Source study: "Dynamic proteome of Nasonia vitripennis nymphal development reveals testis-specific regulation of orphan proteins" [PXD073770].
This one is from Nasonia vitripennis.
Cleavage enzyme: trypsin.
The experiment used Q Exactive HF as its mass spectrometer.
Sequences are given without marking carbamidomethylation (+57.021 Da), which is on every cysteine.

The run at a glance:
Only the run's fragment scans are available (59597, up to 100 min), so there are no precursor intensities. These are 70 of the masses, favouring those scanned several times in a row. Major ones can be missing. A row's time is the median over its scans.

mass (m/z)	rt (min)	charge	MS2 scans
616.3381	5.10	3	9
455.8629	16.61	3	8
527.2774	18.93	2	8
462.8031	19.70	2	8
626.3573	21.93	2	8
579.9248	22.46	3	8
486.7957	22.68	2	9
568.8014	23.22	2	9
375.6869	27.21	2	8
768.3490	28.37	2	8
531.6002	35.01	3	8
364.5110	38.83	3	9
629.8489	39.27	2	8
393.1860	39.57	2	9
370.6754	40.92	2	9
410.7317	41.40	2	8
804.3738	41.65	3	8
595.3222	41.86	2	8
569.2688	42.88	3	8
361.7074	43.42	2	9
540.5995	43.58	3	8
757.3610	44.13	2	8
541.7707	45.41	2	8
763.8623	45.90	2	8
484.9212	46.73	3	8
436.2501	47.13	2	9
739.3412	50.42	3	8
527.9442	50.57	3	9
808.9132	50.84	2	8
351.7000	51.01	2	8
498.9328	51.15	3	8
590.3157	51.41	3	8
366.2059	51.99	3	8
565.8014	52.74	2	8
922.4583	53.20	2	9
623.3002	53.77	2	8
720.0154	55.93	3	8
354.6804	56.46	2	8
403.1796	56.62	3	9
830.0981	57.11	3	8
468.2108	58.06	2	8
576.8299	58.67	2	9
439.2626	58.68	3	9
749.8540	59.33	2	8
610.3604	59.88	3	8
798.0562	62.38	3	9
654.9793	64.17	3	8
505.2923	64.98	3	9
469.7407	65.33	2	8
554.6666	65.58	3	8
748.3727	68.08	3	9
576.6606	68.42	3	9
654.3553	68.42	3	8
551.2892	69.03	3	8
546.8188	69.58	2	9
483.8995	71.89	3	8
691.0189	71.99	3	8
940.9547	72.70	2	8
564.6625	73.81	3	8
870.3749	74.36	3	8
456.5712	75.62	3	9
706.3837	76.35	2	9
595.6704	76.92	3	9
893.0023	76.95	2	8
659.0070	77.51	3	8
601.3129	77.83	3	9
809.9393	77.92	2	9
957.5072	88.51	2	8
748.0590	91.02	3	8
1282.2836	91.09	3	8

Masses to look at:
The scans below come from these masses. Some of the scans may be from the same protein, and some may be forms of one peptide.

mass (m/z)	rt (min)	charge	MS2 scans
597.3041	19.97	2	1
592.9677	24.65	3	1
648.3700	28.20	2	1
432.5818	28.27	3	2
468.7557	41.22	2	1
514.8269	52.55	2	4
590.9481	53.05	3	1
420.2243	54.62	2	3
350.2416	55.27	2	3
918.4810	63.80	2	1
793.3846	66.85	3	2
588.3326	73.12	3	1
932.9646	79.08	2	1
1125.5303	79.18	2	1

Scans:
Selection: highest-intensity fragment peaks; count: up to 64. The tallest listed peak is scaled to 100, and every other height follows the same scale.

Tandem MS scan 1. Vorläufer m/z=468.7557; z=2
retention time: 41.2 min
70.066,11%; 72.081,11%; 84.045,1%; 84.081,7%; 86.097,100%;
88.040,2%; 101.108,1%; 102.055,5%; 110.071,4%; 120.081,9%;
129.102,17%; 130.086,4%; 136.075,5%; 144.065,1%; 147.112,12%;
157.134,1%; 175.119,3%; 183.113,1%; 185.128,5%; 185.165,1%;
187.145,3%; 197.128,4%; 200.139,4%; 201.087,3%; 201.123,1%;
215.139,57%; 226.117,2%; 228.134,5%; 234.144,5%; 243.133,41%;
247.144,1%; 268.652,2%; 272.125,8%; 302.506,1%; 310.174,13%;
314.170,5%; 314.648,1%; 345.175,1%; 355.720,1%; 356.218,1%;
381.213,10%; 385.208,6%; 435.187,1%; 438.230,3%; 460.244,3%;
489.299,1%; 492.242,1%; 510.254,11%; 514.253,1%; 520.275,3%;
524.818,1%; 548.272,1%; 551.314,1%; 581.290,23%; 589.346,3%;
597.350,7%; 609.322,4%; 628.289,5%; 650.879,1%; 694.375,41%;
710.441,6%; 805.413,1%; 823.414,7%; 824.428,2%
Possible identities:
- LEIAEAYK [confident]
Annotation: 84.045 [imm. E-H2O], 84.081 [imm. K-NH3], 86.097 [imm. L/I], 101.108 [imm. K], 102.055 [imm. E], 129.102 [y1-H2O+], 130.086 [y1-NH3+], 136.075 [imm. Y], 147.112 [y1+], 157.134 [int(IA-CO)], 185.128 [int(IA)], 201.087 [int(AE)], 215.139 [a2+], 243.133 [b2+], 272.125 [int(AEA)], 310.174 [y2+], 314.170 [int(EIA)], 356.218 [b3+], 381.213 [y3+], 385.208 [int(IAEA)], 435.187 [int(AEAY)], 460.244 [parent-NH3++], 492.242 [y4-H2O+], 510.254 [y4+], 581.290 [y5+], 609.322 [b6-H2O+], 694.375 [y6+], 805.413 [y7-H2O+], 823.414 [y7+]

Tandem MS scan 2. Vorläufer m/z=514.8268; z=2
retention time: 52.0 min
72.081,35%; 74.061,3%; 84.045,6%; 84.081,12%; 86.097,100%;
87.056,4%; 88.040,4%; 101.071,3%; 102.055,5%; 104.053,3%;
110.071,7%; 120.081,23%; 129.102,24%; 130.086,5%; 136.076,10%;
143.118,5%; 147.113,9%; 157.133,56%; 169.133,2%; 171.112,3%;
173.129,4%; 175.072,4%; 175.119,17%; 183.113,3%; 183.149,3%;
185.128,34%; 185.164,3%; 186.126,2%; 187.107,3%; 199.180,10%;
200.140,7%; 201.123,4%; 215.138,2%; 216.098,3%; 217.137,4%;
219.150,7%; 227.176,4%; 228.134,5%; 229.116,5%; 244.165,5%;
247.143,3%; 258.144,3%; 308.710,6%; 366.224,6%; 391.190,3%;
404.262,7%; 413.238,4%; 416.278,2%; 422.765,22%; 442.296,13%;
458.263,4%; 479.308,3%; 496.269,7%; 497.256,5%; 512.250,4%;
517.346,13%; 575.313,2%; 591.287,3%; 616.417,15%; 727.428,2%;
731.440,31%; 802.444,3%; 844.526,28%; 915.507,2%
Possible identities:
- AIIDVLTKR [confident]
Annotation: 72.081 [imm. V], 74.061 [imm. T], 84.081 [imm. K-NH3], 86.097 [imm. L/I], 88.040 [imm. D], 157.133 [a2+], 175.119 [y1+], 185.128 [b2+], 199.180 [int(II-CO)], 201.123 [int(ID-CO)], 215.138 [int(LT)], 227.176 [int(II)], 229.116 [int(ID)], 308.710 [y5++], 366.224 [y6++], 404.262 [y3+], 413.238 [b4+], 422.765 [y7++], 479.308 [y8++], 517.346 [y4+], 616.417 [y5+], 731.440 [y6+], 844.526 [y7+]

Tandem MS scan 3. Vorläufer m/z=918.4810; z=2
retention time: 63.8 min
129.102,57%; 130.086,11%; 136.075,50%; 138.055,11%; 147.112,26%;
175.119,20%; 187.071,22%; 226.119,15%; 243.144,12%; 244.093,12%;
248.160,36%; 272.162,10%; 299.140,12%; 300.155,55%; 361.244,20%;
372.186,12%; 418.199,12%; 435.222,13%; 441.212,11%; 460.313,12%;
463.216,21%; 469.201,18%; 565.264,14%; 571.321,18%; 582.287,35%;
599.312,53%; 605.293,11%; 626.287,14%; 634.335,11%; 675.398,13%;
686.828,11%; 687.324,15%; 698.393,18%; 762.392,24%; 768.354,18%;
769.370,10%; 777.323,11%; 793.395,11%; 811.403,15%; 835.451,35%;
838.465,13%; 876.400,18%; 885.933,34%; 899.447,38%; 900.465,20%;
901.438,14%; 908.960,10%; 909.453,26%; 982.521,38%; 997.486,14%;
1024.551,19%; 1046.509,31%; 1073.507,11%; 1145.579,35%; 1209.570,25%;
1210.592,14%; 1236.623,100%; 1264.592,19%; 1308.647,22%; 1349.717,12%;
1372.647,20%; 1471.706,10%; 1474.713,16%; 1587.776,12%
Possible identities: no reliable match
Seems to contain ions of: GELYYYFHQQLM(ox)AR [z=2] - 175.119 [y1+], 187.071 [b2+], 300.155 [b3+], 463.216 [b4+], 626.287 [b5+], 634.335 [y5+], 762.392 [y6+], 899.447 [y7+], 1372.647 [y10+]

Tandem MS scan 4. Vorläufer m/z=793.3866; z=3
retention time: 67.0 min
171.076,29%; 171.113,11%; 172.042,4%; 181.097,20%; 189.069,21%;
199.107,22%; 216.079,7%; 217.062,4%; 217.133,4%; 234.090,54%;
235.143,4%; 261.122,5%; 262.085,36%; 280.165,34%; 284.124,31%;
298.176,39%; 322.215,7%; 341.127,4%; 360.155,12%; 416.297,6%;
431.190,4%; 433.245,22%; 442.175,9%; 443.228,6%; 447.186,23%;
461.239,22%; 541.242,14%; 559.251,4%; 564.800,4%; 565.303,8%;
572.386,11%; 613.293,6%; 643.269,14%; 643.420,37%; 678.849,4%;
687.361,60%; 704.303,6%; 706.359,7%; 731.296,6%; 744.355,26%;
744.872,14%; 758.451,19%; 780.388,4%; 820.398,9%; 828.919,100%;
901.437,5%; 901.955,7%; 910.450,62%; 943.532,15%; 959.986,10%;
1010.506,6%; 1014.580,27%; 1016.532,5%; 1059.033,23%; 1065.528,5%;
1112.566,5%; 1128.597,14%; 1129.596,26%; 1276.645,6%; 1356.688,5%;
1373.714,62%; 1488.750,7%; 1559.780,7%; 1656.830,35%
Possible identities:
- CTPTVYPADPFDANADAGVLRK [confident]
Annotation: 171.113 [int(TP-CO)], 181.097 [int(TP-H2O)], 199.107 [int(TP)], 234.090 [a2+], 261.122 [int(YP)], 262.085 [b2+], 280.165 [int(PTV-H2O)], 284.124 [int(PAD)], 298.176 [int(PTV)], 322.215 [y6++], 341.127 [b3-H2O+], 360.155 [int(DPF)], 416.297 [y3+], 431.190 [int(ADPF)], 442.175 [b4-H2O+], 447.186 [int(YPAD)], 461.239 [int(PTVY)], 541.242 [b5-H2O+], 559.251 [b5+], 565.303 [y11++], 572.386 [y5+], 643.269 [int(PADPFD)], 643.420 [y6+], 678.849 [y13-NH3++], 687.361 [y13++], 704.303 [b6-H2O+], 706.359 [y20+++], 744.872 [y14++], 758.451 [y7+], 780.388 [y15++], 820.398 [y16-NH3++], 828.919 [y16++], 901.437 [y17-H2O++], 910.450 [y17++], 943.532 [y9+], 959.986 [y18++], 1010.506 [y19++], 1059.033 [y20++], 1112.566 [y11-NH3+], 1129.596 [y11+], 1356.688 [y13-NH3+], 1373.714 [y13+], 1488.750 [y14+], 1559.780 [y15+], 1656.830 [y16+]

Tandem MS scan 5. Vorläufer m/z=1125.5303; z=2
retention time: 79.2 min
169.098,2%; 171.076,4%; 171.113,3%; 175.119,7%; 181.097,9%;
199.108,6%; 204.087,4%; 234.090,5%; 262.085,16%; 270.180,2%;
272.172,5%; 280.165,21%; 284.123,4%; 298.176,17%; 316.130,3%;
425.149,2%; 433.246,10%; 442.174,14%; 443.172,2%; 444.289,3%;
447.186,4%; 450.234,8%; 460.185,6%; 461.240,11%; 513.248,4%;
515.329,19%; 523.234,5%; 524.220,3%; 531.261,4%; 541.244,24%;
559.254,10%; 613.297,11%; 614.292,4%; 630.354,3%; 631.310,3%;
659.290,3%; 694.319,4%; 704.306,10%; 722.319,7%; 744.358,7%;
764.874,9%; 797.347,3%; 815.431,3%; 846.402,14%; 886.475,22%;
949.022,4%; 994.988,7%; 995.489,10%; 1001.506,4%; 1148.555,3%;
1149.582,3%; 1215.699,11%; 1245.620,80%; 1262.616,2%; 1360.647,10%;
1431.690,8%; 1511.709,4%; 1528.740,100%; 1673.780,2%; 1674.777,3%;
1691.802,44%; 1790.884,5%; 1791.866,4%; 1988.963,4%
Relative to scan 4, this peptide measures about 128.09 Da lighter. Recurring here: that scan's b2+ and b5+. Moved by the same mass: that scan's y5+ to 444.289 (y4+ here), y6+ to 515.329 (y5+ here), y7+ to 630.354 (y6+ here), y9+ to 815.431 (y8+ here), y11+ to 1001.506 (y10+ here).
Possible identities:
- CTPTVYPADPFDANADAGVLR [confident]
Annotation: 169.098 [int(PA)], 171.113 [int(TP-CO)], 175.119 [y1+], 181.097 [int(TP-H2O)], 199.108 [int(TP)], 234.090 [a2+], 262.085 [b2+], 270.180 [int(GVL)], 280.165 [int(PTV-H2O)], 284.123 [int(PAD)], 298.176 [int(PTV)], 442.174 [b4-H2O+], 444.289 [y4+], 447.186 [int(YPAD)], 460.185 [b4+], 461.240 [int(PTVY)], 515.329 [y5+], 531.261 [a5+], 541.244 [b5-H2O+], 559.254 [b5+], 630.354 [y6+], 694.319 [a6+], 704.306 [b6-H2O+], 722.319 [b6+], 764.874 [y15++], 815.431 [y8+], 846.402 [y16++], 886.475 [y9+], 994.988 [y19++], 995.489 [y19++ M+1], 1001.506 [y10+], 1148.555 [y11+], 1245.620 [y12+], 1360.647 [y13+], 1431.690 [y14+], 1511.709 [y15-NH3+], 1528.740 [y15+], 1673.780 [y16-H2O+], 1674.777 [y16-NH3+], 1691.802 [y16+], 1790.884 [y17+], 1988.963 [y19+]

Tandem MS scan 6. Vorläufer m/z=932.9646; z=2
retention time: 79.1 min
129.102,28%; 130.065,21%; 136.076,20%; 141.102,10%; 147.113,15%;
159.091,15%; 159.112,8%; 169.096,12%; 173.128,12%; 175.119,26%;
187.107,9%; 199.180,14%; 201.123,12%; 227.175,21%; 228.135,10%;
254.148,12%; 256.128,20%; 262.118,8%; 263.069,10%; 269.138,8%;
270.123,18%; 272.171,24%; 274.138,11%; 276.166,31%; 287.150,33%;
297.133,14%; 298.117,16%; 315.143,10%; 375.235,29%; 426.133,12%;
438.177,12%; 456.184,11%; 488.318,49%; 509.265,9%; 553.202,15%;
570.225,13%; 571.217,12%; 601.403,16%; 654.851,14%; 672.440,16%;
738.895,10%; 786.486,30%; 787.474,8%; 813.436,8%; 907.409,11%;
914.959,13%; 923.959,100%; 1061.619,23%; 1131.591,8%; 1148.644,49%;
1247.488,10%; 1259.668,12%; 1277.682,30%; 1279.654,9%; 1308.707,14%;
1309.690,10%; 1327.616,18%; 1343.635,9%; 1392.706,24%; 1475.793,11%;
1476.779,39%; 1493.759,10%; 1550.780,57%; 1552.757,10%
Possible identities:
- QWGTDESQFNAILVTR [confident]
Annotation: 159.091 [imm. W], 173.128 [int(VT-CO)], 175.119 [y1+], 199.180 [int(IL-CO)], 201.123 [int(VT)], 227.175 [int(IL)], 262.118 [int(FN)], 276.166 [y2+], 287.150 [a2+], 297.133 [b2-H2O+], 298.117 [b2-NH3+], 315.143 [b2+], 375.235 [y3+], 456.184 [b4-NH3+], 488.318 [y4+], 570.225 [b5-H2O+], 571.217 [b5-NH3+], 601.403 [y5+], 672.440 [y6+], 786.486 [y7+], 923.959 [parent-H2O++], 1061.619 [y9+], 1148.644 [y10+], 1247.488 [b11-NH3+], 1259.668 [y11-H2O+], 1277.682 [y11+], 1392.706 [y12+], 1493.759 [y13+], 1550.780 [y14+]

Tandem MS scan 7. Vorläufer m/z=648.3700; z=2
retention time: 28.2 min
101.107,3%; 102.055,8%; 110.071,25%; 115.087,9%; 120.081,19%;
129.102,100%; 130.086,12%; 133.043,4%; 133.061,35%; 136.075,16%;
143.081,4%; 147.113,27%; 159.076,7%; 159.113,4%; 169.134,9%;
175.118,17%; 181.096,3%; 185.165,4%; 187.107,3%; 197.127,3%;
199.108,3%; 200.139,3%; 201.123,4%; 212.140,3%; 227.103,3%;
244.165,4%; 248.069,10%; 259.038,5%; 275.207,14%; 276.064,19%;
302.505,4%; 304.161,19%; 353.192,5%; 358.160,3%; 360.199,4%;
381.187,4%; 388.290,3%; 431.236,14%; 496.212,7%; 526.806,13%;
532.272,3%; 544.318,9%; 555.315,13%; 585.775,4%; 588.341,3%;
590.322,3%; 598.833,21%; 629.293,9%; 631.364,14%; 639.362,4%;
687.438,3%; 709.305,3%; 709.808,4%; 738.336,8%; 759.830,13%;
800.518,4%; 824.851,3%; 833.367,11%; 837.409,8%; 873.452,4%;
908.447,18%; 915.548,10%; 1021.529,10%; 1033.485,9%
Possible identities:
- VSGHDIEVAIKK [confident]
Annotation: 101.107 [imm. K], 102.055 [imm. E], 110.071 [imm. H], 129.102 [y1-H2O+], 130.086 [y1-NH3+], 147.113 [y1+], 159.113 [a2+], 187.107 [b2+], 275.207 [y2+], 353.192 [a4+], 358.160 [int(DIE)], 381.187 [b4+], 388.290 [y3+], 496.212 [b5+], 526.806 [y9++], 555.315 [y10++], 590.322 [y11-NH3++], 598.833 [y11++], 639.362 [parent-H2O++], 687.438 [y6+], 738.336 [b7+], 800.518 [y7+], 837.409 [b8+], 908.447 [b9+], 915.548 [y8+], 1021.529 [b10+]
Further peaks fit a co-eluting peptide: DCFTCSHCNQSLAGQR [z=3] - 175.118 [y1+], 276.064 [b2+], 360.199 [y3+], 431.236 [y4+], 544.318 [y5+], 873.452 [y8+], 1033.485 [y9+]

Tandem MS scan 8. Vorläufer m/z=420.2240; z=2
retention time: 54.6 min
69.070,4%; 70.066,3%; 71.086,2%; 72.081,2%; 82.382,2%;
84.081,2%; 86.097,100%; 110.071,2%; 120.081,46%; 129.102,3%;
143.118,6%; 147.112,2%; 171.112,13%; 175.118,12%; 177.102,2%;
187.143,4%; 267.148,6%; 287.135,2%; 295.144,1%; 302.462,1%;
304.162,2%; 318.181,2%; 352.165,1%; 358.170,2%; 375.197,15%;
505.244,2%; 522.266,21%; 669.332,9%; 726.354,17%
Possible identities:
- IGFFAER [confident]
Annotation: 86.097 [imm. L/I], 120.081 [imm. F], 143.118 [a2+], 171.112 [b2+], 175.118 [y1+], 267.148 [int(FF-CO)], 287.135 [y2-NH3+], 295.144 [int(FF)], 304.162 [y2+], 318.181 [b3+], 352.165 [int(GFF)], 358.170 [y3-NH3+], 375.197 [y3+], 505.244 [y4-NH3+], 522.266 [y4+], 669.332 [y5+], 726.354 [y6+]

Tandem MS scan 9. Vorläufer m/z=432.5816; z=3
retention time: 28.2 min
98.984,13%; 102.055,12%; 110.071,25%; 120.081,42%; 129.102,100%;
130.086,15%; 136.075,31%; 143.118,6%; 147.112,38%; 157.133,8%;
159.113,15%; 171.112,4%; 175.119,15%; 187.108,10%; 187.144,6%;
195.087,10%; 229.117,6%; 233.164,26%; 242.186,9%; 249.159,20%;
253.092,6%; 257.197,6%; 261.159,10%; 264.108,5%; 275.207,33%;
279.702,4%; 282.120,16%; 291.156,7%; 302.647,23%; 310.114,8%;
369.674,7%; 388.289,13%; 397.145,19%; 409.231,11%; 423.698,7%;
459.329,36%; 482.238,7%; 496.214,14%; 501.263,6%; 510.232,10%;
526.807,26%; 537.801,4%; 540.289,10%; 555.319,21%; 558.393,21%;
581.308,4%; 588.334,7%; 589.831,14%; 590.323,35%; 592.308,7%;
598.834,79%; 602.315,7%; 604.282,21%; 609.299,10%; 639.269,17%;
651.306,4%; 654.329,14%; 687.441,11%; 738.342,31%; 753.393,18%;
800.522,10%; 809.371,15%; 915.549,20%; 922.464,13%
The same neutral mass as scan 7, in a different charge state and at about the same time. Recurring here: scan 7's y2+, y3+, y6+, y7+, y8+, y9++, y10++ and y11++.
Possible identities:
- VSGHDIEVAIKK [confident]
Annotation: 102.055 [imm. E], 110.071 [imm. H], 129.102 [y1-H2O+], 130.086 [y1-NH3+], 143.118 [int(VA-CO)], 147.112 [y1+], 159.113 [a2+], 171.112 [int(VA)], 187.108 [b2+], 195.087 [int(GH)], 229.117 [int(DI)], 242.186 [int(IK)], 253.092 [int(HD)], 257.197 [y2-H2O+], 264.108 [int(SGH-H2O)], 275.207 [y2+], 279.702 [y5++], 282.120 [int(SGH)], 310.114 [int(GHD)], 369.674 [b7++], 388.289 [y3+], 397.145 [int(SGHD)], 459.329 [y4+], 496.214 [b5+], 526.807 [y9++], 555.319 [y10++], 558.393 [y5+], 589.831 [y11-H2O++], 590.323 [y11-NH3++], 598.834 [y11++], 609.299 [b6+], 687.441 [y6+], 738.342 [b7+], 800.522 [y7+], 915.549 [y8+]

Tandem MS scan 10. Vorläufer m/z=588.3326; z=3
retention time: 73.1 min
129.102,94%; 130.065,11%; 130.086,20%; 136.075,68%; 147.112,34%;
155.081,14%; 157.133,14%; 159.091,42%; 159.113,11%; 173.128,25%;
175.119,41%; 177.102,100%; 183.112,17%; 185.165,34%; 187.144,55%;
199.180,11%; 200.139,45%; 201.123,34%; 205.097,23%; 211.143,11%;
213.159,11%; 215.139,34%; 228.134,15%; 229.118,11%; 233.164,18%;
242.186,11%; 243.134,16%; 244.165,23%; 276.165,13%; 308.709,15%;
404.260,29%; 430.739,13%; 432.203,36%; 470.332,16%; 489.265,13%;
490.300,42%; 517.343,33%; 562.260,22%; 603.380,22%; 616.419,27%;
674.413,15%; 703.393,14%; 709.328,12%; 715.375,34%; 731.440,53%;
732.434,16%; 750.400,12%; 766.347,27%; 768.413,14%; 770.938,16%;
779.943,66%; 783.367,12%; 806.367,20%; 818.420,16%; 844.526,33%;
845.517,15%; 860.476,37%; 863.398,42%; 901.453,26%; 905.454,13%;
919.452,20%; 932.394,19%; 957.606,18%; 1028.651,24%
Against scan 2, the neutral mass is about 734.34 Da heavier. Shared peaks include scan 2's y1+, y3+, y4+, y5+, y5++, y6+ and y7+. Shifted by that mass: scan 2's b2+ to 919.452 (b9+ here).
Possible identities:
- GFGTDEKAIIDVLTKR [fairly confident]
Annotation: 175.119 [y1+], 177.102 [a2+], 205.097 [b2+], 308.709 [y5++], 404.260 [y3+], 517.343 [y4+], 616.419 [y5+], 731.440 [y6+], 770.938 [y14-H2O++], 779.943 [y14++], 806.367 [b8+], 844.526 [y7+], 901.453 [b9-H2O+], 919.452 [b9+], 957.606 [y8+], 1028.651 [y9+]
Further peaks fit a co-eluting peptide: TITLEVEASDTIENVK [z=3] - 147.112 [y1+], 215.139 [b2+], 489.265 [y4+], 703.393 [y6+], 818.420 [y7+], 905.454 [y8+]

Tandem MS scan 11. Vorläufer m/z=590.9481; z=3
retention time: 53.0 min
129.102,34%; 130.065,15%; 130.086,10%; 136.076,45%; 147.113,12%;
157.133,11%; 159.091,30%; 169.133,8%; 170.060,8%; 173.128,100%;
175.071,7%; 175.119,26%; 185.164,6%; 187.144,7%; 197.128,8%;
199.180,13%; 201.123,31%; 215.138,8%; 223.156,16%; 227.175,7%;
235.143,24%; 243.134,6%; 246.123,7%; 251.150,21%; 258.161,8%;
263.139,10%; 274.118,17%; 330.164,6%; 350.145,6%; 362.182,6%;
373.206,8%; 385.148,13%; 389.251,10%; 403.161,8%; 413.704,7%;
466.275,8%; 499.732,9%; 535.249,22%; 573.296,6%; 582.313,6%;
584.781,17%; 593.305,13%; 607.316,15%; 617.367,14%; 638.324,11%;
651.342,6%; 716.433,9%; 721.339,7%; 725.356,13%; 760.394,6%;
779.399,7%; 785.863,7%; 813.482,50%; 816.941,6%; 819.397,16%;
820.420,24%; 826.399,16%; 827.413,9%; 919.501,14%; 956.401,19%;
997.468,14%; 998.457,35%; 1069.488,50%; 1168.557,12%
Possible identities:
- SLESWVAGDTSGDYKR [confident]
Annotation: 136.076 [imm. Y], 159.091 [imm. W], 173.128 [a2+], 175.119 [y1+], 201.123 [b2+], 215.138 [int(LE-CO)], 243.134 [int(LE)], 246.123 [int(SW-CO)], 274.118 [int(SW)], 330.164 [b3+], 385.148 [int(ESW-H2O)], 403.161 [int(ESW)], 413.704 [y7++], 466.275 [y3+], 499.732 [y9++], 535.249 [y10++], 584.781 [y11++], 638.324 [y5+], 721.339 [y13++], 725.356 [y6+], 785.863 [y14++], 826.399 [y7+], 998.457 [y9+], 1069.488 [y10+], 1168.557 [y11+]
Further peaks fit a co-eluting peptide: HLEINPDHPVIDTLR [z=3] - 251.150 [b2+], 389.251 [y3+], 607.316 [b5+], 716.433 [y6+], 813.482 [y7+], 819.397 [b7+]

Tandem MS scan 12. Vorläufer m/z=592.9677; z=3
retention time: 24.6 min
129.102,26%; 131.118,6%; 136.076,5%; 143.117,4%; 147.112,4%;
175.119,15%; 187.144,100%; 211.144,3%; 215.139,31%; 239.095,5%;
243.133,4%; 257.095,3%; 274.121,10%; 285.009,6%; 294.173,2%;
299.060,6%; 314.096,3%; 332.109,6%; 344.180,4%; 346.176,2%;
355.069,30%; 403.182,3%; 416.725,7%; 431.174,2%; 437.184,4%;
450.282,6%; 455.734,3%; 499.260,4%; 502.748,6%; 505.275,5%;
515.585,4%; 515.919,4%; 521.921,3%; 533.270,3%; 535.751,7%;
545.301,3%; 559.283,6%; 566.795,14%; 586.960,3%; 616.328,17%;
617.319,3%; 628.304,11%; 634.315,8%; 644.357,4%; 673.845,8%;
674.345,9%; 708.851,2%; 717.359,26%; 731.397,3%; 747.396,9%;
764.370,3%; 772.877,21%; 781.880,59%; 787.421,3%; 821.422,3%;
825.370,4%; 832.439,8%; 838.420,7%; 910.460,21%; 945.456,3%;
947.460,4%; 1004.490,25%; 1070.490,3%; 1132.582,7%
Possible identities:
- TLESDVKGDTSGHFKR [confident]
Annotation: 175.119 [y1+], 187.144 [a2+], 215.139 [b2+], 243.133 [int(LE)], 294.173 [y4++], 314.096 [int(ESD-H2O)], 332.109 [int(ESD)], 344.180 [b3+], 416.725 [y7++], 431.174 [int(ESDV)], 450.282 [y3+], 502.748 [y9++], 559.283 [y15+++], 566.795 [y10++], 586.960 [parent-H2O+++], 616.328 [y11++], 644.357 [y5+], 673.845 [y12++], 674.345 [y12++ M+1], 708.851 [y13-NH3++], 717.359 [y13++], 731.397 [y6+], 772.877 [y14-H2O++], 781.880 [y14++], 832.439 [y7+], 838.420 [y15++], 945.456 [b9+], 947.460 [y8+], 1004.490 [y9+], 1132.582 [y10+]

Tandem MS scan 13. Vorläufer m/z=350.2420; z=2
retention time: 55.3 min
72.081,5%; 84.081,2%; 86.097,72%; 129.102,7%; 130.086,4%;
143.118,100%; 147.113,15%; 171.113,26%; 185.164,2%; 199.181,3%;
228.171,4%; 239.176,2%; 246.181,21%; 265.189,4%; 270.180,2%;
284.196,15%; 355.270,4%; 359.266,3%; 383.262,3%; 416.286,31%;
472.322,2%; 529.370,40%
Possible identities:
- GLLGIVK [confident]
Annotation: 72.081 [imm. V], 84.081 [imm. K-NH3], 86.097 [imm. L/I], 129.102 [y1-H2O+], 130.086 [y1-NH3+], 143.118 [a2+], 147.113 [y1+], 171.113 [b2+], 228.171 [y2-H2O+], 246.181 [y2+], 265.189 [y5++], 270.180 [int(GIV)], 284.196 [b3+], 359.266 [y3+], 383.262 [int(LGIV)], 416.286 [y4+], 529.370 [y5+]

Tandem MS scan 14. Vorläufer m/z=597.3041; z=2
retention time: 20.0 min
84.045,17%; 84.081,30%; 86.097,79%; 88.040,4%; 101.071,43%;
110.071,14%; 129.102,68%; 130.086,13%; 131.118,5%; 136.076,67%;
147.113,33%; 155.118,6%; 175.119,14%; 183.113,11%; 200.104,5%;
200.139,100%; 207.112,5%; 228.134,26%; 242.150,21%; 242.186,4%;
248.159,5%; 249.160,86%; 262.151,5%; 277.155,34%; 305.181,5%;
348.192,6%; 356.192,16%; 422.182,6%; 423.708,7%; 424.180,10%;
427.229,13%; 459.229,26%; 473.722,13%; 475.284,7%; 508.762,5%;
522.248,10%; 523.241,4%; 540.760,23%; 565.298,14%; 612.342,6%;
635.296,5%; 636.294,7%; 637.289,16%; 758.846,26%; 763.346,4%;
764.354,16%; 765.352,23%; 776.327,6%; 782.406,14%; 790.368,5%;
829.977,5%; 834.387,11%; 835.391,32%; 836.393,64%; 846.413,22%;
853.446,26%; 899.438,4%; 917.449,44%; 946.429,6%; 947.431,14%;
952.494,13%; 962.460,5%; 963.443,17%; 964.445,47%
Possible identities:
- LYASM(ox)HGIGTK [confident]
Annotation: 84.081 [imm. K-NH3], 86.097 [imm. L/I], 110.071 [imm. H], 129.102 [y1-H2O+], 130.086 [y1-NH3+], 136.076 [imm. Y], 147.113 [y1+], 228.134 [int(GIG)], 248.159 [y2+], 249.160 [a2+], 277.155 [b2+], 305.181 [y3+], 348.192 [b3+], 423.708 [y8++], 427.229 [y9-CH4SO++], 459.229 [y9++], 473.722 [b9++], 475.284 [y5+], 508.762 [y10-CH4SO++], 540.760 [y10++], 565.298 [parent-CH4SO++], 612.342 [y6+], 776.327 [b7+], 846.413 [y8+], 853.446 [y9-CH4SO+], 899.438 [y9-H2O+], 917.449 [y9+], 946.429 [b9+]

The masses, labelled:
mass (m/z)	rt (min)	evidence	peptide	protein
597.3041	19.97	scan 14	LYASM(ox)HGIGTK	Annexin (A0A7M7GD71)
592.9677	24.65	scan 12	TLESDVKGDTSGHFKR	Annexin (A0A7M7GD71)
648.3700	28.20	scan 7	VSGHDIEVAIKK	Annexin (A0A7M7GD71)
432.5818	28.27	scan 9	VSGHDIEVAIKK	Annexin (A0A7M7GD71)
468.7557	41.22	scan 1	LEIAEAYK	Annexin (A0A7M7GD71)
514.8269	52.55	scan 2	AIIDVLTKR	Annexin (A0A7M7GD71)
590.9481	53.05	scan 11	SLESWVAGDTSGDYKR	Annexin (A0A7M7GD71)
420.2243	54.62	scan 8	IGFFAER	Annexin (A0A7M7GD71)
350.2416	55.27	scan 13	GLLGIVK	Annexin (A0A7M7GD71)
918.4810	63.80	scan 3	no label	-
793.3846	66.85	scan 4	CTPTVYPADPFDANADAGVLRK	Annexin (A0A7M7GD71)
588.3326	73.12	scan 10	GFGTDEKAIIDVLTKR	Annexin (A0A7M7GD71)
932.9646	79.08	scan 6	QWGTDESQFNAILVTR	Annexin (A0A7M7GD71)
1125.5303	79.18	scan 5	CTPTVYPADPFDANADAGVLR	Annexin (A0A7M7GD71)

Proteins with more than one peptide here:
- Scans 1, 2, 4, 5, 6, 7, 8, 9, 10, 11, 12, 13 and 14: 12 peptides of Annexin (100113651, A0A7M7GD71). These scans cover residues 11-32, 36-51, 57-64, 142-157, 192-207, 222-233, 242-248, 254-271 and 301-316 of its 324 residues.